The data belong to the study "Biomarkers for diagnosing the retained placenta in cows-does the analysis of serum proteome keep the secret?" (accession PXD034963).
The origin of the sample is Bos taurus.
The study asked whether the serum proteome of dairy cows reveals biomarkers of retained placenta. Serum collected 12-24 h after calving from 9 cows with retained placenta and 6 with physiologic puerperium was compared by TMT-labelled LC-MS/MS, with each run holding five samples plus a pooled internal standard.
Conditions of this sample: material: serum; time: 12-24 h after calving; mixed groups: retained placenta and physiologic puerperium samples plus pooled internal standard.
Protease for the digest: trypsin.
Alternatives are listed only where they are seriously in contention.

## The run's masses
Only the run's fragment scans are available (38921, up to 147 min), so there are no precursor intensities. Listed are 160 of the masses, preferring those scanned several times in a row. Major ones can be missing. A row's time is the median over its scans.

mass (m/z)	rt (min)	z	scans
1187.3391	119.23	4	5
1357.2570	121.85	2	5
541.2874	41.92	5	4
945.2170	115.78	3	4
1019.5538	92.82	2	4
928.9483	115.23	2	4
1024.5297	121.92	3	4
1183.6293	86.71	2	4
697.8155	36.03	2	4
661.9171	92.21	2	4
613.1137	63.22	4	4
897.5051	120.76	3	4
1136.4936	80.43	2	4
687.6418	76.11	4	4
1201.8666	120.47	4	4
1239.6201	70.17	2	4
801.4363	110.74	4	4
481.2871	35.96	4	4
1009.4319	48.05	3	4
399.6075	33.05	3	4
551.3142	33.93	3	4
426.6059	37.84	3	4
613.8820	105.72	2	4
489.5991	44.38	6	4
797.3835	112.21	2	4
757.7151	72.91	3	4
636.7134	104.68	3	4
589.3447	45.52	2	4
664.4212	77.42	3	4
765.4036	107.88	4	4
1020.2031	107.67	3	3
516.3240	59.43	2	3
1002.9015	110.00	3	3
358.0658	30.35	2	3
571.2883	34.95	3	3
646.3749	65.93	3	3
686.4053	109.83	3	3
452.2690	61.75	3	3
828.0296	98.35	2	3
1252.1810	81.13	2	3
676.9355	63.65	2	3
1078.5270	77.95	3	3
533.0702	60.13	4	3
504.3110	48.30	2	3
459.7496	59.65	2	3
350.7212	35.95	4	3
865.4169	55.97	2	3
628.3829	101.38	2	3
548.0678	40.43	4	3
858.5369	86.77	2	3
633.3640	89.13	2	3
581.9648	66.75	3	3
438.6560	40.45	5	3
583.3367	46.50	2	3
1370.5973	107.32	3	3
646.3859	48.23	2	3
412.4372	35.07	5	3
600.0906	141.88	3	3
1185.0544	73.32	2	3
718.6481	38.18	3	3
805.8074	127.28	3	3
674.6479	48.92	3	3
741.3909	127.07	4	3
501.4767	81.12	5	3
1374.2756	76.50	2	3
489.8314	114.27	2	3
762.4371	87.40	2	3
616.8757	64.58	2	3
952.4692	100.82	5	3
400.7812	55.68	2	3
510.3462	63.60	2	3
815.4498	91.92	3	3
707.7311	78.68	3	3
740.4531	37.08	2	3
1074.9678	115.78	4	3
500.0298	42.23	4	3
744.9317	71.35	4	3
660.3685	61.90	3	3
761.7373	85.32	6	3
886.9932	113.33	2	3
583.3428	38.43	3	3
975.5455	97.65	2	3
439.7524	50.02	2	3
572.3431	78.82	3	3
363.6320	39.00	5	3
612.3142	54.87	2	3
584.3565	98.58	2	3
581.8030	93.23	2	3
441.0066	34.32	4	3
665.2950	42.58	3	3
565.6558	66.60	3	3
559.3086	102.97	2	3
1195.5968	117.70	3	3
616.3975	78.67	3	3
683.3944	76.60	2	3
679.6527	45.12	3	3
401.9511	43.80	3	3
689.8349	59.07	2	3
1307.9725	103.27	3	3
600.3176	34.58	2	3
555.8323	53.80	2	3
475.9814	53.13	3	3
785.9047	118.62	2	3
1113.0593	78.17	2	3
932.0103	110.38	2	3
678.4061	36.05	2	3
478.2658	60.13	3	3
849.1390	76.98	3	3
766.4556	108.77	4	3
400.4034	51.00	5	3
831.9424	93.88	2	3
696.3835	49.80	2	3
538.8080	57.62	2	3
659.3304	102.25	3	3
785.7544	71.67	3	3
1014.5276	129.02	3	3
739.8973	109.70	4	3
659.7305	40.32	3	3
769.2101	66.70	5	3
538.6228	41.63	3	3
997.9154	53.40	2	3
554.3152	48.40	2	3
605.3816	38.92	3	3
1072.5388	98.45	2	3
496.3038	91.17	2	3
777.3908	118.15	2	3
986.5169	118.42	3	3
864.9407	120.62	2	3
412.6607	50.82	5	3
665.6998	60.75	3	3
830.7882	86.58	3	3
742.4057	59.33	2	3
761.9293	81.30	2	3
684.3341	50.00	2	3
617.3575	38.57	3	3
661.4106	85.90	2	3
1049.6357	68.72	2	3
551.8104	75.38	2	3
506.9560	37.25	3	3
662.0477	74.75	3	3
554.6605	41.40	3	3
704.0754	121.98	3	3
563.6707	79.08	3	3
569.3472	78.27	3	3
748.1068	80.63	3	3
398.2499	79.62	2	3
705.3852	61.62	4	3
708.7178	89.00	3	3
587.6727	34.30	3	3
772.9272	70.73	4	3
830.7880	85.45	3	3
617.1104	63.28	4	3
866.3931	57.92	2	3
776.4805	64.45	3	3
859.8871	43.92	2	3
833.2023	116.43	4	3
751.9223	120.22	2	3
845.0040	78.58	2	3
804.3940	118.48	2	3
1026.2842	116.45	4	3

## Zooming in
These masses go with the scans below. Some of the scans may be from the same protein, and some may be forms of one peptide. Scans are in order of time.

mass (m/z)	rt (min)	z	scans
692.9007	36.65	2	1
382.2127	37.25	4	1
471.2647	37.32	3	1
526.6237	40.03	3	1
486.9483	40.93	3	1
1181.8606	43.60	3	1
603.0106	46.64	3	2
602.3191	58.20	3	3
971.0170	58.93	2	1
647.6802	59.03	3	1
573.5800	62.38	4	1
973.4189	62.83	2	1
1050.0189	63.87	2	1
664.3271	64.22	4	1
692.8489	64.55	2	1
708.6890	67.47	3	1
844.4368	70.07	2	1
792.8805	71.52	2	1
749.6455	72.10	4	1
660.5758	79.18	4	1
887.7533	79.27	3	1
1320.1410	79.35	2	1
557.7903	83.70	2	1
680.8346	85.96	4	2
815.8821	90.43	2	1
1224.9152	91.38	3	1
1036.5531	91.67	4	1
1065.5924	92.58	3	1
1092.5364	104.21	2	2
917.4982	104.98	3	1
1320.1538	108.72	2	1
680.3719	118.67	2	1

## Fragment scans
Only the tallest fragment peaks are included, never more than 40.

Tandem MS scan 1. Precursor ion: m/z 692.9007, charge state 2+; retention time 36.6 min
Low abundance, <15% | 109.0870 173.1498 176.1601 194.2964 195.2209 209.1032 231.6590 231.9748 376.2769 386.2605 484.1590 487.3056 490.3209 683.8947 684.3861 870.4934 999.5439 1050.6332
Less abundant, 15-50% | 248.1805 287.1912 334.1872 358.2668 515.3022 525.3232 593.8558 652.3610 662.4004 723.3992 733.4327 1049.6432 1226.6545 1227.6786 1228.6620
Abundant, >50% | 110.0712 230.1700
Annotation: 376.28 (y1 +K[TMT6plex]), 490.32 (y2 +N), 662.40 (y4 +TA), 733.43 (y5 +A), 870.49 (y6 +H), 999.54 (y7 +E), 287.19 (b1 +[TMT6plex]-G), 386.26 (b2 +V), 515.30 (b3 +E), 652.36 (b4 +H), 723.40 (b5 +A), 358.27 (a2), 487.31 (a3), 683.89 (prec-H2O++), 684.39 (prec-NH3++), 209.10 (int(HA)), 110.07 (Imm-H), 230.17 (cleaved tag)
Best hit: [TMT6plex]-GVEHATANK[TMT6plex]
Confidence: 0.99
Not ruled out: none in contention
Source protein: Thrombospondin-1 (THBS1, Q28178)

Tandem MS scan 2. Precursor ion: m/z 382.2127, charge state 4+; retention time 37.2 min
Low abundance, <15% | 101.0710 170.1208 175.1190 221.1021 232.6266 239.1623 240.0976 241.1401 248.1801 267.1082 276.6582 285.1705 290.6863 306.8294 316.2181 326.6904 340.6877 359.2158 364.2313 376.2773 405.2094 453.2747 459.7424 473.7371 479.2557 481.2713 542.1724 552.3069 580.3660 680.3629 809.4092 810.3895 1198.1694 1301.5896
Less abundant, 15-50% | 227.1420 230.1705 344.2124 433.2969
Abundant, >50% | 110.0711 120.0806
Annotation: 376.28 (y1 +K[TMT6plex]), 433.30 (y2 +G), 580.37 (y3 +F), 290.69 (y3++), 359.22 (y4++ +H), 344.21 (b1 +[TMT6plex]-N), 481.27 (b2 +H), 241.14 (b2++), 552.31 (b3 +A), 276.66 (b3++), 680.36 (b4 +Q), 340.69 (b4++), 809.41 (b5 +E), 405.21 (b5++), 473.74 (b6++ +H), 479.26 (y6-NH3++), 232.63 (b2-NH3++), 316.22 (a1), 453.27 (a2), 267.11 (int(EH)), 101.07 (Imm-Q), 110.07 (Imm-H), 120.08 (Imm-F), 230.17 (cleaved tag)
Best hit: [TMT6plex]-NHAQEHFGK[TMT6plex]
Confidence: 0.99
Not ruled out: none in contention
Source protein: Serotransferrin (TF, Q29443)

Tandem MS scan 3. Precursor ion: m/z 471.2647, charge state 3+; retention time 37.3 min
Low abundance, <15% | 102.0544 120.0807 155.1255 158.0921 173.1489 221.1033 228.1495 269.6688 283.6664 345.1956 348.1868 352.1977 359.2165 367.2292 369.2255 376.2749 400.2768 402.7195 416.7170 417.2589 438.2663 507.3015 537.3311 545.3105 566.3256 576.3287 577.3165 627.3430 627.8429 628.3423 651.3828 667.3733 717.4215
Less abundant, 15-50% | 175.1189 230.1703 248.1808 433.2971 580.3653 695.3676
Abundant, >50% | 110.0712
Compared with scan 2, the neutral mass is about 114.05 Da lighter. Recurring here: that scan's y1, y2, y3 and y4++. Shifted by that mass, divided by the ion's charge: scan 2's b2 to 367.23 (b1 here), b3 to 438.27 (b2 here), b4 to 566.33 (b3 here), b4++ to 283.67 (b3++ here), b5 to 695.37 (b4 here).
Annotation: 376.27 (y1 +K[TMT6plex]), 433.30 (y2 +G), 580.37 (y3 +F), 717.42 (y4 +H), 359.22 (y4++), 367.23 (b1 +[TMT6plex]-H), 438.27 (b2 +A), 566.33 (b3 +Q), 283.67 (b3++), 695.37 (b4 +E), 348.19 (b4++), 416.72 (b5++ +H), 667.37 (a4), 102.05 (Imm-E), 110.07 (Imm-H), 120.08 (Imm-F), 230.17 (cleaved tag)
Best hit: [TMT6plex]-HAQEHFGK[TMT6plex]
Confidence: 0.99
Not ruled out: none in contention
Source protein: Serotransferrin (TF, Q29443)

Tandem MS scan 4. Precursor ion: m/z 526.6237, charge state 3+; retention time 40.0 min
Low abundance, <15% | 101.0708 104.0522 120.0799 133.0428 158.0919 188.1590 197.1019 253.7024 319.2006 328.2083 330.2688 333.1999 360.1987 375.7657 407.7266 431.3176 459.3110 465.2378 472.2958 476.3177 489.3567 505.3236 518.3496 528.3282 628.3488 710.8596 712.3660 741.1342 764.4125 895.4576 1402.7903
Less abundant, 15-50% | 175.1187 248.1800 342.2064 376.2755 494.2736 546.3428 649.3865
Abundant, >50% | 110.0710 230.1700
Annotation: 376.28 (y1 +K[TMT6plex]), 489.36 (y2 +I), 649.39 (y3 +C[Carbamidomethyl]), 764.41 (y4 +D), 895.46 (y5 +M), 459.31 (b2 +K[TMT6plex]T), 546.34 (b3 +S), 342.21 (b4++ +H), 407.73 (b5++ +M), 465.24 (b6++ +D), 528.33 (b3-H2O), 333.20 (b4-H2O++), 330.27 (a1), 431.32 (a2), 518.35 (a3), 104.05 (Imm-M), 110.07 (Imm-H), 133.04 (Imm-C(cam)), 230.17 (cleaved tag)
Best hit: K[TMT6plex]TSHMDC[Carbamidomethyl]IK[TMT6plex]
Confidence: 0.60
Not ruled out: [TMT6plex]-KTSHMDC[Carbamidomethyl]IK[TMT6plex], 0.40
Source protein: Serotransferrin (TF, Q29443)

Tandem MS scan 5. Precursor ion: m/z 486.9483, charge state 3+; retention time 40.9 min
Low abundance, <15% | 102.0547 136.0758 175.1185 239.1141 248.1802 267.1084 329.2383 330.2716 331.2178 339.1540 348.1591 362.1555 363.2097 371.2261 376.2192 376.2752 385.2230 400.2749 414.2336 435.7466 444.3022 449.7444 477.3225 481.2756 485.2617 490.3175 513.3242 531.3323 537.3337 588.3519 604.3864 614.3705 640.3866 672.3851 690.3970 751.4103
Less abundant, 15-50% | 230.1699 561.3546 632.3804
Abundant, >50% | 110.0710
Annotation: 376.28 (y1 +K[TMT6plex]), 490.32 (y2 +N), 561.35 (y3 +A), 690.40 (y4 +E), 414.23 (y5++ +H), 331.22 (b1 +[TMT6plex]-T), 444.30 (b2 +I), 531.33 (b3 +S), 632.38 (b4 +T), 385.22 (b5++ +H), 449.74 (b6++ +E), 485.26 (b7++ +A), 672.39 (y4-H2O), 513.32 (b3-H2O), 614.37 (b4-H2O), 376.22 (b5-H2O++), 604.39 (a4), 481.28 (prec-NH3+++), 239.11 (int(TH)), 267.11 (int(HE)), 102.05 (Imm-E), 110.07 (Imm-H), 230.17 (cleaved tag)
Best hit: [TMT6plex]-TISTHEANK[TMT6plex]
Confidence: 0.99
Not ruled out: none in contention
Source protein: Serotransferrin (TF, Q29443)

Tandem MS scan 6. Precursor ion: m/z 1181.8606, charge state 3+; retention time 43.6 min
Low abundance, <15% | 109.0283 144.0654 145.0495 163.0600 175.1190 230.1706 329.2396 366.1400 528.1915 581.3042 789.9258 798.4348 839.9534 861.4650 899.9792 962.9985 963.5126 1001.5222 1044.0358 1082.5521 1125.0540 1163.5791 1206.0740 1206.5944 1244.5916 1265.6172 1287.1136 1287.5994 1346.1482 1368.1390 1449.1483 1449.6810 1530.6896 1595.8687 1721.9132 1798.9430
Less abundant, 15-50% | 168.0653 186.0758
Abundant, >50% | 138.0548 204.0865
Annotation: none
Best hit: no peptide assigned

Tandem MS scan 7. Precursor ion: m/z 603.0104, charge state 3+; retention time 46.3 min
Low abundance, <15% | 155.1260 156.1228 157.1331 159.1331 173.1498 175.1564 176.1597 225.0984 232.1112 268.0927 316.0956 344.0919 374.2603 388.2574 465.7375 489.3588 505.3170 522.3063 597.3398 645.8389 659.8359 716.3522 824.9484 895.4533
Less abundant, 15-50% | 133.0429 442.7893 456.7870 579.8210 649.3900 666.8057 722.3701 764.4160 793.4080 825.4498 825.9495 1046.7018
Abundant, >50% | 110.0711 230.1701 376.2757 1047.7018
Annotation: 376.28 (y1 +K[TMT6plex]), 489.36 (y2 +I), 649.39 (y3 +C[Carbamidomethyl]), 764.42 (y4 +D), 895.45 (y5 +M), 388.26 (b3++ +[TMT6plex]-K[TMT6plex]TS), 456.79 (b4++ +H), 522.31 (b5++ +M), 579.82 (b6++ +D), 659.84 (b7++ +C[Carbamidomethyl]), 597.34 (prec-NH3+++), 110.07 (Imm-H), 133.04 (Imm-C(cam)), 230.17 (cleaved tag)
Best hit: [TMT6plex]-K[TMT6plex]TSHMDC[Carbamidomethyl]IK[TMT6plex]
Confidence: 0.99
Not ruled out: none in contention
Source protein: Serotransferrin (TF, Q29443)

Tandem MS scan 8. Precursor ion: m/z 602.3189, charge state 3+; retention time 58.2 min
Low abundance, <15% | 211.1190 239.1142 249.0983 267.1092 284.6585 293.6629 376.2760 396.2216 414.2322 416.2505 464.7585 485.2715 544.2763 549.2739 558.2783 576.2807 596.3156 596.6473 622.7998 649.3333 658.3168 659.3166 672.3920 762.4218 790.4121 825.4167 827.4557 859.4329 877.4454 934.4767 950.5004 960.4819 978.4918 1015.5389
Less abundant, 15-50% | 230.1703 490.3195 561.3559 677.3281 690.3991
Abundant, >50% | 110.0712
Against scan 5, the neutral mass is about 346.11 Da heavier. Recurring here: that scan's y1, y2, y3, y4 and y5++. Shifted by that mass, divided by the ion's charge: scan 5's b1 to 677.33 (b3 here), b2 to 790.41 (b4 here), b3 to 877.45 (b5 here), b4 to 978.49 (b6 here), b5++ to 558.28 (b7++ here).
Annotation: 376.28 (y1 +K[TMT6plex]), 490.32 (y2 +N), 561.36 (y3 +A), 690.40 (y4 +E), 827.46 (y5 +H), 414.23 (y5++), 464.76 (y6++ +T), 1015.54 (y7 +S), 416.25 (b1 +[TMT6plex]-W), 576.28 (b2 +C[Carbamidomethyl]), 677.33 (b3 +T), 790.41 (b4 +I), 877.45 (b5 +S), 978.49 (b6 +T), 558.28 (b7++ +H), 622.80 (b8++ +E), 658.32 (b9++ +A), 672.39 (y4-H2O), 659.32 (b3-H2O), 859.43 (b5-H2O), 960.48 (b6-H2O), 549.27 (b7-H2O++), 649.33 (a3), 762.42 (a4), 950.50 (a6), 596.32 (prec-H2O+++), 596.65 (prec-NH3+++), 211.12 (int(TH-CO)), 239.11 (int(TH)), 249.10 (int(HE-H2O)), 267.11 (int(HE)), 110.07 (Imm-H), 230.17 (cleaved tag)
Best hit: [TMT6plex]-WC[Carbamidomethyl]TISTHEANK[TMT6plex]
Confidence: 0.99
Not ruled out: none in contention
Source protein: Serotransferrin (TF, Q29443)

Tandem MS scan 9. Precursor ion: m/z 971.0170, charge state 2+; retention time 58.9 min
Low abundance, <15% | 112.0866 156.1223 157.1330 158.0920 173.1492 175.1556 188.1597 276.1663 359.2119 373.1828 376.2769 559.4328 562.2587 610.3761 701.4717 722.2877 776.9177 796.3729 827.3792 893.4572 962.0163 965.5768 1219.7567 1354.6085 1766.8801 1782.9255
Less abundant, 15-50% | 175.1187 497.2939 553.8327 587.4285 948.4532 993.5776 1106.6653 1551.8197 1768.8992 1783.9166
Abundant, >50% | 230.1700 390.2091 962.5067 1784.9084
Annotation: 175.12 (y1 +R), 276.17 (y2 +T), 390.21 (y3 +N), 562.26 (y5 +GD), 722.29 (y6 +C[Carbamidomethyl]), 948.45 (y8 +LL), 1354.61 (y11 +NYE), 587.43 (b1 +[TMT6plex]-K[TMT6plex]), 701.47 (b2 +N), 993.58 (b4 +YE), 1106.67 (b5 +L), 610.38 (b6++ +L), 1551.82 (b9 +C[Carbamidomethyl]GD), 158.09 (y1-NH3), 373.18 (y3-NH3), 559.43 (a1), 965.58 (a4), 962.02 (prec-H2O++), 962.51 (prec-NH3++), 112.09 (Imm-R-NH3), 230.17 (cleaved tag)
Best hit: [TMT6plex]-K[TMT6plex]NYELLC[Carbamidomethyl]GDNTR
Confidence: 0.99
Not ruled out: none in contention
Source protein: Serotransferrin (TF, Q29443)

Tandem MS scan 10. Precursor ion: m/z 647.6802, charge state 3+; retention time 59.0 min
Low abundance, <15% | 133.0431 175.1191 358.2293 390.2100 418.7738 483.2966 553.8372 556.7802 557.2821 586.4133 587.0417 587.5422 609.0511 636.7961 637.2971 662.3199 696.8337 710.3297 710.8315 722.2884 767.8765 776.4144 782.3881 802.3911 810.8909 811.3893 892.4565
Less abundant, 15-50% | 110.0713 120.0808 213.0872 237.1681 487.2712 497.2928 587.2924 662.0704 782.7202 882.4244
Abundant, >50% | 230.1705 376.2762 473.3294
The same neutral mass as scan 9, in a different charge state and at about the same time. Recurring here: scan 9's y1, y3 and y6.
Annotation: 175.12 (y1 +R), 390.21 (y3 +NT), 722.29 (y6 +C[Carbamidomethyl]GD), 497.29 (b4++), 553.84 (b5++ +L), 776.41 (b9++), 133.04 (Imm-C(cam)), 230.17 (cleaved tag)
Best hit: [TMT6plex]-K[TMT6plex]NYELLC[Carbamidomethyl]GDNTR
Confidence: 0.90
Not ruled out: none in contention
Source protein: Serotransferrin (TF, Q29443)

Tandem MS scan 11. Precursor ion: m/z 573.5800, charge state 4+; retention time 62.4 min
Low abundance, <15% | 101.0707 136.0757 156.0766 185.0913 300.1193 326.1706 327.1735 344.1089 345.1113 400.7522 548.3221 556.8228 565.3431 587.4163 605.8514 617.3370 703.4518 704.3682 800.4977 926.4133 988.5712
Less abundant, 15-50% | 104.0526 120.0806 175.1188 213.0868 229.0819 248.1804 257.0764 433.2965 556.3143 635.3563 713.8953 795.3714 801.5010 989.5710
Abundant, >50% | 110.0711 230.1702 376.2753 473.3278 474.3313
Annotation: 376.28 (y1 +K[TMT6plex]), 433.30 (y2 +G), 548.32 (y3 +N[Deamidated]), 635.36 (y4 +S), 556.31 (b6++), 605.85 (b7++ +V), 617.34 (y4-H2O), 713.90 (b9-H2O++), 101.07 (Imm-Q), 110.07 (Imm-H), 120.08 (Imm-F), 230.17 (cleaved tag)
Best hit: [TMT6plex]-K[TMT6plex]DHSGQVFSVISN[Deamidated]GK[TMT6plex]
Confidence: 0.40
Not ruled out: none in contention
Source protein: Thrombospondin-1 (THBS1, Q28178), if the peptide is right

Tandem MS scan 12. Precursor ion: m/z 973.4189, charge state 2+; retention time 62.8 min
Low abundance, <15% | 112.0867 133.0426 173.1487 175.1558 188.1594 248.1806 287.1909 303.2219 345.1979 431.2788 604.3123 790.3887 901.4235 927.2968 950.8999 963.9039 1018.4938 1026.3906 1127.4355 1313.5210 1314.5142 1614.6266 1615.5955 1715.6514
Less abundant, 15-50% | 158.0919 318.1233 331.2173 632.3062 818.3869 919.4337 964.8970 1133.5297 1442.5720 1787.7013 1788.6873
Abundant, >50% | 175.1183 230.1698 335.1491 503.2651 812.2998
Annotation: 175.12 (y1 +R), 335.15 (y2 +C[Carbamidomethyl]), 812.30 (y6), 1026.39 (y8 +VD), 1127.44 (y9 +T), 1313.52 (y10 +W), 1442.57 (y11 +E), 331.22 (b1 +[TMT6plex]-T), 503.27 (b3 +GD), 632.31 (b4 +E), 818.39 (b5 +W), 919.43 (b6 +T), 1018.49 (b7 +V), 1133.53 (b8 +D), 158.09 (y1-NH3), 318.12 (y2-NH3), 901.42 (b6-H2O), 303.22 (a1), 604.31 (a4), 790.39 (a5), 963.90 (prec-H2O++), 112.09 (Imm-R-NH3), 133.04 (Imm-C(cam)), 230.17 (cleaved tag), 1314.51 (y10 isotope)
Best hit: [TMT6plex]-TGDEWTVDSC[Carbamidomethyl]TEC[Carbamidomethyl]R selected as M+1
Confidence: 0.99
Not ruled out: none in contention
Source protein: Thrombospondin-1 (THBS1, Q28178)

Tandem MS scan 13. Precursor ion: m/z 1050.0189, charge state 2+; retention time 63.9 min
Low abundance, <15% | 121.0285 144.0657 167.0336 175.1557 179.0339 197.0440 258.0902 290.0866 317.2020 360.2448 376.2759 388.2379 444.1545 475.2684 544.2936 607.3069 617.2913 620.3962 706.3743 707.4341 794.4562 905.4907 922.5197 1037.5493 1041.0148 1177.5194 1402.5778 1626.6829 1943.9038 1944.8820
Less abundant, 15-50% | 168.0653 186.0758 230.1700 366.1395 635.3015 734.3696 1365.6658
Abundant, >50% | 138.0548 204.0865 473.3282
Annotation: 376.28 (y1 +K[TMT6plex]), 473.33 (y2 +P), 620.40 (y3 +F), 707.43 (y4 +S), 794.46 (y5 +S), 922.52 (y6 +Q), 1037.55 (y7 +D), 1365.67 (y10 +PC[Carbamidomethyl]A), 317.20 (b1 +[TMT6plex]-S), 388.24 (b2 +A), 475.27 (b3 +S), 635.30 (b4 +C[Carbamidomethyl]), 734.37 (b5 +V), 1177.52 (b9), 905.49 (y6-NH3), 617.29 (b4-H2O), 360.24 (a2), 607.31 (a4), 706.37 (a5), 1041.01 (prec-H2O++), 444.15 (int(PC[Carbamidomethyl]AD)), 230.17 (cleaved tag)
Best hit: [TMT6plex]-SASC[Carbamidomethyl]VPC[Carbamidomethyl]ADQSSFPK[TMT6plex]
Confidence: 0.99
Not ruled out: none in contention
Source protein: Serotransferrin (TF, Q29443)

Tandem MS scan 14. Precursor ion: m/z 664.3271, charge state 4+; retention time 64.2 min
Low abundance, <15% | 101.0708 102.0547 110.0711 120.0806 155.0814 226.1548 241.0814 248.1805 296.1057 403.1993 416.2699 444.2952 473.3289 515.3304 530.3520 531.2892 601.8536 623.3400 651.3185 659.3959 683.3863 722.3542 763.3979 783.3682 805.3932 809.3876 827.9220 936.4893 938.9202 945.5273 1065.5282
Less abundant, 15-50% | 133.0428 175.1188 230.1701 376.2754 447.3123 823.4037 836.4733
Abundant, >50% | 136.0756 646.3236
Annotation: 175.12 (y1 +R), 444.30 (y4 +VVA), 515.33 (y5 +A), 836.47 (y8 +PSH), 416.27 (b2 +[TMT6plex]-SV), 101.07 (Imm-Q), 102.05 (Imm-E), 110.07 (Imm-H), 133.04 (Imm-C(cam)), 136.08 (Imm-Y), 230.17 (cleaved tag)
Best hit: [TMT6plex]-SVDNYQEC[Carbamidomethyl]YLAM[Oxidation]VPSHAVVAR
Confidence: 0.90
Not ruled out: none in contention
Source protein: a variant or close relative of Serotransferrin (TF, Q29443)

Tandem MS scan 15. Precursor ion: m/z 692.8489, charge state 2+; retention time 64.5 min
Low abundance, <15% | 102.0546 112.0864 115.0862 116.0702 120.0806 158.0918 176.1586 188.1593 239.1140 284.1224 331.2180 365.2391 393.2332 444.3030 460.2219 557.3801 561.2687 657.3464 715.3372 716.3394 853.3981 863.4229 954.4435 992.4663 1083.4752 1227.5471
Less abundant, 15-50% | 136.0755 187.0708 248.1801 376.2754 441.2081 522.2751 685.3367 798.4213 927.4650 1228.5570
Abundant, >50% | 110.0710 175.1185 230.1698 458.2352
Annotation: 175.12 (y1 +R), 458.24 (y4 +PGE), 863.42 (y7 +YLE), 992.47 (y8 +E), 393.23 (b1 +[TMT6plex]-Y), 522.28 (b2 +E), 685.34 (b3 +Y), 798.42 (b4 +L), 927.47 (b5 +E), 158.09 (y1-NH3), 441.21 (y4-NH3), 365.24 (a1), 657.35 (a3), 187.07 (int(GE)), 284.12 (int(EPG)), 102.05 (Imm-E), 112.09 (Imm-R-NH3), 136.08 (Imm-Y), 230.17 (cleaved tag)
Best hit: [TMT6plex]-YEYLEPGER
Confidence: 0.99
Not ruled out: none in contention
Source protein: Serine protease HGFAC (HGFAC, E1BCW0)

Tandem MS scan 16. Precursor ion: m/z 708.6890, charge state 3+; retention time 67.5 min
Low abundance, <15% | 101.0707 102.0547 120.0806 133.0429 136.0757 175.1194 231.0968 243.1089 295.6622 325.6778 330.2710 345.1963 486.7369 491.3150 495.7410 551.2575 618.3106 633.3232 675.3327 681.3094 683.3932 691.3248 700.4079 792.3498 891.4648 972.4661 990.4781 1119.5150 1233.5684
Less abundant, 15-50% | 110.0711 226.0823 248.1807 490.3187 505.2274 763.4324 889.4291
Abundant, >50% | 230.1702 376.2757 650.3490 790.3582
Annotation: 376.28 (y1 +K[TMT6plex]), 490.32 (y2 +N), 650.35 (y3 +C[Carbamidomethyl]), 325.68 (y3++), 763.43 (y4 +I), 345.20 (b1 +[TMT6plex]-D), 505.23 (b2 +C[Carbamidomethyl]), 618.31 (b3 +I), 675.33 (b4 +G), 790.36 (b5 +D), 889.43 (b6 +V), 990.48 (b7 +T), 1119.52 (b8 +E), 1233.57 (b9 +N), 633.32 (y3-NH3), 972.47 (b7-H2O), 231.10 (int(TE)), 243.11 (int(NQ)), 101.07 (Imm-Q), 102.05 (Imm-E), 133.04 (Imm-C(cam)), 230.17 (cleaved tag)
Best hit: [TMT6plex]-DC[Carbamidomethyl]IGDVTENQIC[Carbamidomethyl]NK[TMT6plex]
Confidence: 0.99
Not ruled out: none in contention
Source protein: a variant or close relative of Thrombospondin-1 (THBS1, Q28178)

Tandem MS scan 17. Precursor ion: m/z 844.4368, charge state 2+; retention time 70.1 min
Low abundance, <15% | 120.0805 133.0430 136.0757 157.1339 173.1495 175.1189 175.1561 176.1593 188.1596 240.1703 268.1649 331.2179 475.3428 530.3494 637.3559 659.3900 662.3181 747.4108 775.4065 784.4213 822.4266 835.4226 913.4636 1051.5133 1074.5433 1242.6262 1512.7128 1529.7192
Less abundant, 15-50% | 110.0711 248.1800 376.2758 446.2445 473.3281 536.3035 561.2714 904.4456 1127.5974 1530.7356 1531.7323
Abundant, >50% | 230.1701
Annotation: 376.28 (y1 +K[TMT6plex]), 536.30 (y2 +C[Carbamidomethyl]), 637.36 (y3 +T), 784.42 (y4 +F), 913.46 (y5 +E), 1127.60 (y7 +TI), 1242.63 (y8 +D), 331.22 (b1 +[TMT6plex]-T), 446.24 (b2 +D), 561.27 (b3 +D), 662.32 (b4 +T), 775.41 (b5 +I), 904.45 (b6 +E), 1051.51 (b7 +F), 747.41 (a5), 835.42 (prec-H2O++), 120.08 (Imm-F), 133.04 (Imm-C(cam)), 230.17 (cleaved tag)
Best hit: [TMT6plex]-TDDTIEFTC[Carbamidomethyl]K[TMT6plex]
Confidence: 0.99
Not ruled out: none in contention
Source protein: Sushi domain-containing protein (LOC519737, A0A3Q1LSC6)

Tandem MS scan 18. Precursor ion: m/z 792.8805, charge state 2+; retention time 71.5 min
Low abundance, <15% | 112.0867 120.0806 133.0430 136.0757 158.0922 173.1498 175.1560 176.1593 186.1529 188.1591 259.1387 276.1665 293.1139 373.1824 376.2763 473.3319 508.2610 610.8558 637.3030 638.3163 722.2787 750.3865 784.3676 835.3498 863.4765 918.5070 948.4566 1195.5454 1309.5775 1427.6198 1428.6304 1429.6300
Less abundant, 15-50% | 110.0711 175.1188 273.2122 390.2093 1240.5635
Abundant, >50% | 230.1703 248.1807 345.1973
Compared with scan 9, the neutral mass is about 356.27 Da lighter. Recurring here: scan 9's y1, y2, y3 and y8. Shifted by that mass: that scan's b2 to 345.20 (b1 here), b4 to 637.30 (b3 here), b5 to 750.39 (b4 here), b9 to 1195.55 (b8 here).
Annotation: 175.12 (y1 +R), 276.17 (y2 +T), 390.21 (y3 +N), 948.46 (y8), 1240.56 (y10 +YE), 345.20 (b1 +[TMT6plex]-N[Deamidated]), 508.26 (b2 +Y), 637.30 (b3 +E), 750.39 (b4 +L), 863.48 (b5 +L), 1195.55 (b8 +C[Carbamidomethyl]GD), 158.09 (y1-NH3), 259.14 (y2-NH3), 373.18 (y3-NH3), 784.37 (prec-NH3++), 293.11 (int(YE)), 112.09 (Imm-R-NH3), 133.04 (Imm-C(cam)), 136.08 (Imm-Y), 230.17 (cleaved tag)
Best hit: [TMT6plex]-N[Deamidated]YELLC[Carbamidomethyl]GDNTR
Confidence: 0.99
Not ruled out: none in contention
Source protein: Serotransferrin (TF, Q29443)

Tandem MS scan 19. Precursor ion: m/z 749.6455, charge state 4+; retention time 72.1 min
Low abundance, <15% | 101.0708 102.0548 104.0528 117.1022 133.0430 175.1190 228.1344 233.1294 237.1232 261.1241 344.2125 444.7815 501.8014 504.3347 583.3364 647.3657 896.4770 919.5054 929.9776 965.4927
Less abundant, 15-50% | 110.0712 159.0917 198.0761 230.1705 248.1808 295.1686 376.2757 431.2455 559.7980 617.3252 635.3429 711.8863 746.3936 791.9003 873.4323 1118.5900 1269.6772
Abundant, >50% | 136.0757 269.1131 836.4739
Annotation: 175.12 (y1 +R), 836.47 (y8), 444.78 (b4++), 501.80 (b5++ +N), 583.34 (b6++ +Y), 647.37 (b7++ +Q), 711.89 (b8++ +E), 791.90 (b9++ +C[Carbamidomethyl]), 873.43 (b10++ +Y), 929.98 (b11++ +L), 965.49 (b12++ +A), 101.07 (Imm-Q), 102.05 (Imm-E), 104.05 (Imm-M), 110.07 (Imm-H), 133.04 (Imm-C(cam)), 136.08 (Imm-Y), 230.17 (cleaved tag)
Best hit: [TMT6plex]-K[TMT6plex]SVDNYQEC[Carbamidomethyl]YLAMVPSHAVVAR
Confidence: 0.99
Not ruled out: none in contention
Source protein: a variant or close relative of Serotransferrin (TF, Q29443)

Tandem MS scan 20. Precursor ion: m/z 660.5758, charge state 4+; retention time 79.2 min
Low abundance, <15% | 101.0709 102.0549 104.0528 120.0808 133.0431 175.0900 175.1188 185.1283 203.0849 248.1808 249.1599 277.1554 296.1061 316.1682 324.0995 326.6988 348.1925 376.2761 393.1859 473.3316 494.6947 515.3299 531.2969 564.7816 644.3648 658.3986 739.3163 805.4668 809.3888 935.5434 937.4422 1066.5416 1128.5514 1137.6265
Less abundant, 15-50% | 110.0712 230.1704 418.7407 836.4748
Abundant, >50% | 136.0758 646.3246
Annotation: 175.12 (y1 +R), 515.33 (y5), 326.70 (y6++ +H), 836.47 (y8 +PS), 418.74 (y8++), 935.54 (y9 +V), 1137.63 (y11 +AM), 531.30 (b3 +[TMT6plex]-SVD), 646.32 (b4 +D), 809.39 (b5 +Y), 937.44 (b6 +Q), 175.09 (int(AM-CO)), 185.13 (int(LA)), 203.08 (int(AM)), 249.16 (int(YL-CO)), 277.16 (int(YL)), 296.11 (int(C[Carbamidomethyl]Y-CO)), 316.17 (int(LAM)), 324.10 (int(C[Carbamidomethyl]Y)), 348.19 (int(YLA)), 393.19 (int(PSHA)), 101.07 (Imm-Q), 102.05 (Imm-E), 104.05 (Imm-M), 110.07 (Imm-H), 133.04 (Imm-C(cam)), 136.08 (Imm-Y), 230.17 (cleaved tag)
Best hit: [TMT6plex]-SVDDYQEC[Carbamidomethyl]YLAMVPSHAVVAR
Confidence: 0.99
Not ruled out: none in contention
Source protein: Serotransferrin (TF, Q29443)

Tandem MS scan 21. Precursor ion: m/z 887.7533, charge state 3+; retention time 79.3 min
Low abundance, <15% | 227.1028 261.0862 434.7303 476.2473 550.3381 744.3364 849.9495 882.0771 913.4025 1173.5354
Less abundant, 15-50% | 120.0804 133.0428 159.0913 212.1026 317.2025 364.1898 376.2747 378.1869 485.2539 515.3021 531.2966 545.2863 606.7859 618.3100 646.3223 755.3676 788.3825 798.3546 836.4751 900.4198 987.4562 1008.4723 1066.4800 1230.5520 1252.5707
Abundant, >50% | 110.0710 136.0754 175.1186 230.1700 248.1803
Annotation: 175.12 (y1 +R), 836.48 (y8), 1008.47 (y17++), 317.20 (b1 +[TMT6plex]-S), 531.30 (b3 +VD), 646.32 (b4 +D), 882.08 (prec-NH3+++), 110.07 (Imm-H), 133.04 (Imm-C(cam)), 136.08 (Imm-Y), 230.17 (cleaved tag)
Best hit: [TMT6plex]-SVDDYQEC[Carbamidomethyl]YLAMVPSHAVVAR + a sodium ion in place of a proton (+21.982 Da) (site open)
Confidence: 0.40
Not ruled out: none in contention
Source protein: Serotransferrin (TF, Q29443), if the peptide is right

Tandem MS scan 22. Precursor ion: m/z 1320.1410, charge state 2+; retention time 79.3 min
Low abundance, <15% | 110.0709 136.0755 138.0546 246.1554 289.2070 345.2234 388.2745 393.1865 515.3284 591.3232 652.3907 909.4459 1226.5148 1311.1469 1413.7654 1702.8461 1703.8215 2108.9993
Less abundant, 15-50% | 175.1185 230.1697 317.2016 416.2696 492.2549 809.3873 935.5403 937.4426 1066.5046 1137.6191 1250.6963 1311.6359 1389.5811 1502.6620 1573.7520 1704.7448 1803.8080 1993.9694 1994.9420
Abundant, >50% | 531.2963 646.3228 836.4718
The same neutral mass as scan 20, at another charge and at about the same time. Shared peaks include that scan's b4, b5, b6, y1, y5, y8, y9 and y11.
Annotation: 175.12 (y1 +R), 246.16 (y2 +A), 345.22 (y3 +V), 515.33 (y5 +AV), 652.39 (y6 +H), 836.47 (y8 +PS), 935.54 (y9 +V), 1137.62 (y11 +AM), 1250.70 (y12 +L), 1413.77 (y13 +Y), 1702.85 (y15 +EC[Carbamidomethyl]), 1993.97 (y17 +YQ), 2109.00 (y18 +D), 317.20 (b1 +[TMT6plex]-S), 416.27 (b2 +V), 531.30 (b3 +D), 646.32 (b4 +D), 809.39 (b5 +Y), 937.44 (b6 +Q), 1226.51 (b8 +EC[Carbamidomethyl]), 1389.58 (b9 +Y), 1502.66 (b10 +L), 1704.74 (b12 +AM), 1803.81 (b13 +V), 289.21 (a1), 388.27 (a2), 909.45 (a6), 1311.15 (prec-H2O++), 1311.64 (prec-NH3++), 393.19 (int(PSHA)), 492.25 (int(PSHAV)), 591.32 (int(PSHAVV)), 110.07 (Imm-H), 136.08 (Imm-Y), 230.17 (cleaved tag)
Best hit: [TMT6plex]-SVDDYQEC[Carbamidomethyl]YLAMVPSHAVVAR
Confidence: 0.99
Not ruled out: none in contention
Source protein: Serotransferrin (TF, Q29443)

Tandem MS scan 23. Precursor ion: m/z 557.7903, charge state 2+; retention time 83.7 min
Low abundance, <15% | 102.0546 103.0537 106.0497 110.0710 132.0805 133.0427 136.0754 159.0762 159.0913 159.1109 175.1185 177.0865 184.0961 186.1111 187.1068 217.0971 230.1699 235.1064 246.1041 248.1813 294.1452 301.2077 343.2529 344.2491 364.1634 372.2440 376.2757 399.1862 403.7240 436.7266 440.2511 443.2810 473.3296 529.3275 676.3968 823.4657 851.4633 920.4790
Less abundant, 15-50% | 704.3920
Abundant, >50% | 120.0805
Annotation: 106.05 (y1 +S), 177.09 (y2 +A), 301.21 (b1 +[TMT6plex]-A), 372.24 (b2 +A), 443.28 (b3 +A), 704.39 (b5 +NF), 851.46 (b6 +F), 159.08 (y2-H2O), 920.48 (b7-H2O), 344.25 (a2), 676.40 (a5), 823.47 (a6), 217.10 (int(FS-H2O)), 235.11 (int(FS)), 120.08 (Imm-F), 230.17 (cleaved tag)
Best hit: [TMT6plex]-AAANFFSAS
Confidence: 0.99
Not ruled out: none in contention
Source protein: Serotransferrin (TF, Q29443)

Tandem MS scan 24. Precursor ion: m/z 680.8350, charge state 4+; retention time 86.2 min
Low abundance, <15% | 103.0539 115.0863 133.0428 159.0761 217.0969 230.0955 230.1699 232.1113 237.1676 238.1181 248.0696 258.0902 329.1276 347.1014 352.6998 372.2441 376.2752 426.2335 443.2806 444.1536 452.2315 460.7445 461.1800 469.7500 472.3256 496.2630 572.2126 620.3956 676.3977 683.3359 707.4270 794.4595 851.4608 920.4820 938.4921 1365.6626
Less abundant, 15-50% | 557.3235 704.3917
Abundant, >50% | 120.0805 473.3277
Relative to scan 13, this peptide measures about 621.29 Da heavier. Shared peaks include that scan's y1, y2, y3, y4, y5 and y10. Shifted by that mass: that scan's b1 to 938.49 (b7 here).
Annotation: 376.28 (y1 +K[TMT6plex]), 473.33 (y2 +P), 237.17 (y2++), 620.40 (y3 +F), 707.43 (y4 +S), 794.46 (y5 +S), 1365.66 (y10), 683.34 (y10++), 372.24 (b2 +[TMT6plex]-AA), 443.28 (b3 +A), 557.32 (b4 +N), 704.39 (b5 +F), 851.46 (b6 +F), 938.49 (b7 +S), 920.48 (b7-H2O), 676.40 (a5), 159.08 (int(SA)), 230.10 (int(PC[Carbamidomethyl]-CO)), 248.07 (int(SC[Carbamidomethyl])), 258.09 (int(PC[Carbamidomethyl])), 329.13 (int(PC[Carbamidomethyl]A)), 347.10 (int(C[Carbamidomethyl]AD)), 444.15 (int(PC[Carbamidomethyl]AD)), 572.21 (int(PC[Carbamidomethyl]ADQ)), 120.08 (Imm-F), 133.04 (Imm-C(cam)), 230.17 (cleaved tag)
Best hit: [TMT6plex]-AAANFFSASC[Carbamidomethyl]VPC[Carbamidomethyl]ADQSSFPK[TMT6plex]
Confidence: 0.99
Not ruled out: none in contention
Source protein: Serotransferrin (TF, Q29443)

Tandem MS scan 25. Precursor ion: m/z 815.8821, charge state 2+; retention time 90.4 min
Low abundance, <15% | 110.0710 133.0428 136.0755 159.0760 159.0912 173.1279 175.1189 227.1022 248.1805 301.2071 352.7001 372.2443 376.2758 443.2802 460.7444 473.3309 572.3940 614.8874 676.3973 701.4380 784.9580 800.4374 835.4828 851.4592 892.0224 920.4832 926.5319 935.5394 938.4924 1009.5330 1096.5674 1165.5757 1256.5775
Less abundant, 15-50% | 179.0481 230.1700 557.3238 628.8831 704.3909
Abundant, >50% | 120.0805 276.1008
Compared with scan 23, the neutral mass is about 516.18 Da heavier. Shared peaks include scan 23's b1, b2, b3, b5 and b6.
Annotation: 179.05 (y1 +C[Carbamidomethyl]), 276.10 (y2 +P), 301.21 (b1 +[TMT6plex]-A), 372.24 (b2 +A), 443.28 (b3 +A), 557.32 (b4 +N), 704.39 (b5 +F), 851.46 (b6 +F), 938.49 (b7 +S), 1009.53 (b8 +A), 1096.57 (b9 +S), 920.48 (b7-H2O), 676.40 (a5), 159.08 (int(SA)), 120.08 (Imm-F), 133.04 (Imm-C(cam)), 230.17 (cleaved tag)
Best hit: [TMT6plex]-AAANFFSASC[Carbamidomethyl]VPC[Carbamidomethyl]
Confidence: 0.99
Not ruled out: none in contention
Source protein: Serotransferrin (TF, Q29443)

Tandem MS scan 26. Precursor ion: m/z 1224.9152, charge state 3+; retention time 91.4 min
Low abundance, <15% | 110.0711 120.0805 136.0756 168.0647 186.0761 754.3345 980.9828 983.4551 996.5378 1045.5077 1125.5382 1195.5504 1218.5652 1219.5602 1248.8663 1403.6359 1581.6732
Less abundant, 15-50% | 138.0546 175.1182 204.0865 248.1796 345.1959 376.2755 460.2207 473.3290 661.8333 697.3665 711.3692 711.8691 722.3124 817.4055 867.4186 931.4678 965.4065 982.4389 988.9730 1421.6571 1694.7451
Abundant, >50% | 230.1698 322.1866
Annotation: 175.12 (y1 +R), 322.19 (y2 +F), 754.33 (y6), 867.42 (y7 +I), 982.44 (y8 +D), 1195.55 (y10 +NV), 1421.66 (y12 +PE), 1581.67 (y13 +C[Carbamidomethyl]), 1694.75 (y14 +I), 345.20 (b1 +[TMT6plex]-D), 460.22 (b2 +D), 722.31 (b4 +FD), 965.41 (b6 +QD), 661.83 (b7++ +K[TMT6plex]), 711.37 (b8++ +V), 817.41 (b10++ +PD), 931.47 (b12++ +ID), 988.97 (b13++ +D), 1045.51 (b14++ +I), 1125.54 (b15++ +C[Carbamidomethyl]), 1403.64 (y12-H2O), 1218.57 (prec-NH3+++), 120.08 (Imm-F), 230.17 (cleaved tag), 711.87 (b8++ isotope)
Best hit: [TMT6plex]-DDFDQDK[TMT6plex]VPDIDDIC[Carbamidomethyl]PENVDISETDFR selected as M+2
Confidence: 0.99
Not ruled out: none in contention
Source protein: Thrombospondin-1 (THBS1, Q28178)

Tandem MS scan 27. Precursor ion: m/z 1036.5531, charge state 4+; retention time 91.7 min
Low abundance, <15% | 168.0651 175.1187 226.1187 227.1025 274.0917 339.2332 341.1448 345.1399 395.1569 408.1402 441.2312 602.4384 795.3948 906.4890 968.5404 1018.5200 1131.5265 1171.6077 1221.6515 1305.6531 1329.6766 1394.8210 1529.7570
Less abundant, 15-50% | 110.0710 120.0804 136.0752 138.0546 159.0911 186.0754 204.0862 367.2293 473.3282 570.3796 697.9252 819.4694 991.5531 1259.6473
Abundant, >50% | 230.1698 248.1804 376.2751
Annotation: 376.28 (y1 +K[TMT6plex]), 602.44 (y3 +LL), 1394.82 (y10), 697.93 (y10++), 367.23 (b1 +[TMT6plex]-H), 1305.65 (b18++), 339.23 (a1), 110.07 (Imm-H), 120.08 (Imm-F), 136.08 (Imm-Y), 230.17 (cleaved tag)
Best hit: [TMT6plex]-HPPEDGK[TMT6plex]PNYLNC[Carbamidomethyl]YVYGFHPPQIEIDLLK[TMT6plex] selected as M+2
Confidence: 0.55
Not ruled out: none in contention
Source protein: Beta-2-microglobulin (B2M, P01888), if the peptide is right

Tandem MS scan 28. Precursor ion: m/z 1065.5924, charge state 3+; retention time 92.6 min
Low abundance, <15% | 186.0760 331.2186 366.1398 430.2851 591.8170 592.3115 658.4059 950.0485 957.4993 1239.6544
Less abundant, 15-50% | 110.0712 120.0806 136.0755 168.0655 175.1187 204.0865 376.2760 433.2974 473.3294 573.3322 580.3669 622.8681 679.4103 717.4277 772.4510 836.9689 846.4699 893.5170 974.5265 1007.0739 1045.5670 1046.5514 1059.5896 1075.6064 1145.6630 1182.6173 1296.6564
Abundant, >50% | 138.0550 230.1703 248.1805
Compared with scan 2, this peptide measures about 1668.93 Da heavier. Recurring here: scan 2's y1, y2 and y3. Shifted by that mass, divided by the ion's charge: scan 2's b2++ to 1075.61 (b15++ here).
Annotation: 376.28 (y1 +K[TMT6plex]), 433.30 (y2 +G), 580.37 (y3 +F), 717.43 (y4 +H), 846.47 (y5 +E), 974.53 (y6 +Q), 1045.57 (y7 +A), 1182.62 (y8 +H), 591.82 (y8++), 1296.66 (y9 +N), 331.22 (b1 +[TMT6plex]-T), 430.29 (b2 +V), 1145.66 (b7), 573.33 (b7++), 622.87 (b8++ +V), 679.41 (b9++ +I), 772.45 (b10++ +W), 836.97 (b11++ +E), 893.52 (b12++ +L), 950.05 (b13++ +L), 1007.07 (b14++ +N), 1075.61 (b15++ +H), 957.50 (y6-NH3), 1059.59 (prec-H2O+++), 110.07 (Imm-H), 120.08 (Imm-F), 230.17 (cleaved tag)
Best hit: [TMT6plex]-TVGGK[TMT6plex]EDVIWELLNHAQEHFGK[TMT6plex]
Confidence: 0.99
Not ruled out: none in contention
Source protein: Serotransferrin (TF, Q29443)

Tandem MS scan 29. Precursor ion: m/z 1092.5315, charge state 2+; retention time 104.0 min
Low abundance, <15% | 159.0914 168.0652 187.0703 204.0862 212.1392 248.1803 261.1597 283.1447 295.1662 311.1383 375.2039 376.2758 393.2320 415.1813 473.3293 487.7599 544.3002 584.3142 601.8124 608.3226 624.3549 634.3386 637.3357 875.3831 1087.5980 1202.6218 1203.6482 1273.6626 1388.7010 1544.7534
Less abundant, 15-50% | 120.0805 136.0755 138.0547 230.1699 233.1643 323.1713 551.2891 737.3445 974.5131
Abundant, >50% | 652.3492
Annotation: none
Best hit: unassigned

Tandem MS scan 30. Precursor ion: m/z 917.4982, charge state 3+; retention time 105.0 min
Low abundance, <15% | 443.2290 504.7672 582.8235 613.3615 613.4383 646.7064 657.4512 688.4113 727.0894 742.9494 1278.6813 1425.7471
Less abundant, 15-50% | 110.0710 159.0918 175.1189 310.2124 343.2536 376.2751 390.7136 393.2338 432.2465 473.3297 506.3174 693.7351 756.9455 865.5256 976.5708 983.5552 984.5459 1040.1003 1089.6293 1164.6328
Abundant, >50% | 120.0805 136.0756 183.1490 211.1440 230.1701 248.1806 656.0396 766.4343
Annotation: 175.12 (y1 +R), 613.44 (y5), 865.53 (y7 +HD), 1164.63 (y10 +PSD), 582.82 (y10++), 1278.68 (y11 +N), 1425.75 (y12 +F), 393.23 (b1 +[TMT6plex]-Y), 506.32 (b2 +I), 766.43 (b4 +PY), 976.57 (b6 +PL), 110.07 (Imm-H), 120.08 (Imm-F), 136.08 (Imm-Y), 230.17 (cleaved tag)
Best hit: [TMT6plex]-YIPYPLYSVFNPSDHDLVLIR
Confidence: 0.99
Not ruled out: none in contention
Source protein: Serine protease HGFAC (HGFAC, E1BCW0)

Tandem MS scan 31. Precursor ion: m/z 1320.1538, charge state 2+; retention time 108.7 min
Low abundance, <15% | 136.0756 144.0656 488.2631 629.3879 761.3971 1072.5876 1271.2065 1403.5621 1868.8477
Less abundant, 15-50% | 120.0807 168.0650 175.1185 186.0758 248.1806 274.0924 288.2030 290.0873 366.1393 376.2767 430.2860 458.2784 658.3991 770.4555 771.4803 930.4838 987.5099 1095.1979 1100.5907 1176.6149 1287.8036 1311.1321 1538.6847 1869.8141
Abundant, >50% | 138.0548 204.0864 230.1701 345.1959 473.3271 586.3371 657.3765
Annotation: 175.12 (y1 +R), 288.20 (y2 +L), 629.39 (y5 +VLE), 1176.61 (y10), 1868.85 (y16), 345.20 (b1 +[TMT6plex]-D), 458.28 (b2 +L), 586.34 (b3 +Q), 657.38 (b4 +A), 770.46 (b5 +I), 930.48 (b6 +C[Carbamidomethyl]), 987.51 (b7 +G), 1100.59 (b8 +I), 430.29 (a2), 1311.13 (prec-NH3++), 230.17 (cleaved tag)
Best hit: [TMT6plex]-DLQAIC[Carbamidomethyl]GISC[Carbamidomethyl]DELSSMVLELR selected as M+1
Confidence: 0.99
Not ruled out: none in contention
Source protein: Thrombospondin-1 (THBS1, Q28178)

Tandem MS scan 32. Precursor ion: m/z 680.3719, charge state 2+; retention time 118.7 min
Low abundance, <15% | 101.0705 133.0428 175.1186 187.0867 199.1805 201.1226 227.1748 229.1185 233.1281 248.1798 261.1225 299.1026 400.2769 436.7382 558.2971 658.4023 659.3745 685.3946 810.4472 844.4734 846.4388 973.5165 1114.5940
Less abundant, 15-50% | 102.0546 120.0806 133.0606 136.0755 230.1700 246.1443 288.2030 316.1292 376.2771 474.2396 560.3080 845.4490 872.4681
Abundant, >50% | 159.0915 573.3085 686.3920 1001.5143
Annotation: 133.06 (y1 +N), 246.14 (y2 +L), 474.24 (b2 +[TMT6plex]-ED), 573.31 (b3 +V), 686.39 (b4 +I), 872.47 (b5 +W), 1001.51 (b6 +E), 1114.59 (b7 +L), 229.12 (y2-NH3), 844.47 (a5), 973.52 (a6), 199.18 (int(LL-CO)), 227.17 (int(LL)), 316.13 (int(WE)), 102.05 (Imm-E), 159.09 (Imm-W), 230.17 (cleaved tag)
Best hit: [TMT6plex]-EDVIWELLN
Confidence: 0.90
Not ruled out: [TMT6plex]-DEVIWELLN, 0.05
Source protein: Serotransferrin (TF, Q29443)

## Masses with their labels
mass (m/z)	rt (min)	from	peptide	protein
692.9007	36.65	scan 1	[TMT6plex]-GVEHATANK[TMT6plex]	THBS1
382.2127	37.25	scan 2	[TMT6plex]-NHAQEHFGK[TMT6plex]	TF
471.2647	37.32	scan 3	[TMT6plex]-HAQEHFGK[TMT6plex]	TF
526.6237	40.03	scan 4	K[TMT6plex]TSHMDC[Carbamidomethyl]IK[TMT6plex] (site uncertain)	TF
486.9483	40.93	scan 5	[TMT6plex]-TISTHEANK[TMT6plex]	TF
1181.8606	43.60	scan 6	not assigned	-
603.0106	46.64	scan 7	[TMT6plex]-K[TMT6plex]TSHMDC[Carbamidomethyl]IK[TMT6plex]	TF
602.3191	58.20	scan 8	[TMT6plex]-WC[Carbamidomethyl]TISTHEANK[TMT6plex]	TF
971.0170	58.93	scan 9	[TMT6plex]-K[TMT6plex]NYELLC[Carbamidomethyl]GDNTR	TF
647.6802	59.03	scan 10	[TMT6plex]-K[TMT6plex]NYELLC[Carbamidomethyl]GDNTR	TF
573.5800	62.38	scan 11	[TMT6plex]-K[TMT6plex]DHSGQVFSVISN[Deamidated]GK[TMT6plex] (only a guess)	THBS1, if the peptide is right
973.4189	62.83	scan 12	[TMT6plex]-TGDEWTVDSC[Carbamidomethyl]TEC[Carbamidomethyl]R selected as M+1	THBS1
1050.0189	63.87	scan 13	[TMT6plex]-SASC[Carbamidomethyl]VPC[Carbamidomethyl]ADQSSFPK[TMT6plex]	TF
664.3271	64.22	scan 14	[TMT6plex]-SVDNYQEC[Carbamidomethyl]YLAM[Oxidation]VPSHAVVAR	a variant or close relative of TF
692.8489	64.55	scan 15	[TMT6plex]-YEYLEPGER	HGFAC
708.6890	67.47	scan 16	[TMT6plex]-DC[Carbamidomethyl]IGDVTENQIC[Carbamidomethyl]NK[TMT6plex]	a variant or close relative of THBS1
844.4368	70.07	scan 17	[TMT6plex]-TDDTIEFTC[Carbamidomethyl]K[TMT6plex]	Sushi domain-containing protein (A0A3Q1LSC6)
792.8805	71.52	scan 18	[TMT6plex]-N[Deamidated]YELLC[Carbamidomethyl]GDNTR	TF
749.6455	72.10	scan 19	[TMT6plex]-K[TMT6plex]SVDNYQEC[Carbamidomethyl]YLAMVPSHAVVAR	a variant or close relative of TF
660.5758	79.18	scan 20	[TMT6plex]-SVDDYQEC[Carbamidomethyl]YLAMVPSHAVVAR	TF
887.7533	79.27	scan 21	[TMT6plex]-SVDDYQEC[Carbamidomethyl]YLAMVPSHAVVAR with a sodium ion in place of a proton (+21.982 Da); the site is not settled (only a guess)	TF, if the peptide is right
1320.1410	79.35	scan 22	[TMT6plex]-SVDDYQEC[Carbamidomethyl]YLAMVPSHAVVAR	TF
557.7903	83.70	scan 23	[TMT6plex]-AAANFFSAS	TF
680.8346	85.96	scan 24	[TMT6plex]-AAANFFSASC[Carbamidomethyl]VPC[Carbamidomethyl]ADQSSFPK[TMT6plex]	TF
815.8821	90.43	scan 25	[TMT6plex]-AAANFFSASC[Carbamidomethyl]VPC[Carbamidomethyl]	TF
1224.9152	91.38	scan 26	[TMT6plex]-DDFDQDK[TMT6plex]VPDIDDIC[Carbamidomethyl]PENVDISETDFR selected as M+2	THBS1
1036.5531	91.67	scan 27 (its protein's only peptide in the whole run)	[TMT6plex]-HPPEDGK[TMT6plex]PNYLNC[Carbamidomethyl]YVYGFHPPQIEIDLLK[TMT6plex] selected as M+2 (uncertain)	B2M, if the peptide is right (rests on one peptide)
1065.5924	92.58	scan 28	[TMT6plex]-TVGGK[TMT6plex]EDVIWELLNHAQEHFGK[TMT6plex]	TF
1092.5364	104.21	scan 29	not assigned	-
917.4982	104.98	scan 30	[TMT6plex]-YIPYPLYSVFNPSDHDLVLIR	HGFAC
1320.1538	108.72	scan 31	[TMT6plex]-DLQAIC[Carbamidomethyl]GISC[Carbamidomethyl]DELSSMVLELR selected as M+1	THBS1
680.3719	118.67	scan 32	[TMT6plex]-EDVIWELLN	TF

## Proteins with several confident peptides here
- Scans 1, 12, 16, 26 and 31: 5 peptides of Thrombospondin-1 (THBS1, Q28178) or of its close relatives. Scan 11 may belong here too.
- Scans 2, 3, 4, 5, 7, 8, 9, 10, 13, 14, 18, 19, 20, 22, 23, 24, 25, 28 and 32: 16 peptides of Serotransferrin (TF, Q29443) or of its close relatives. Scan 21 may belong here too.
- Scans 15 and 30: 2 peptides of Serine protease HGFAC (HGFAC, E1BCW0). These scans cover residues 271-279 and 561-581 of its 734 residues.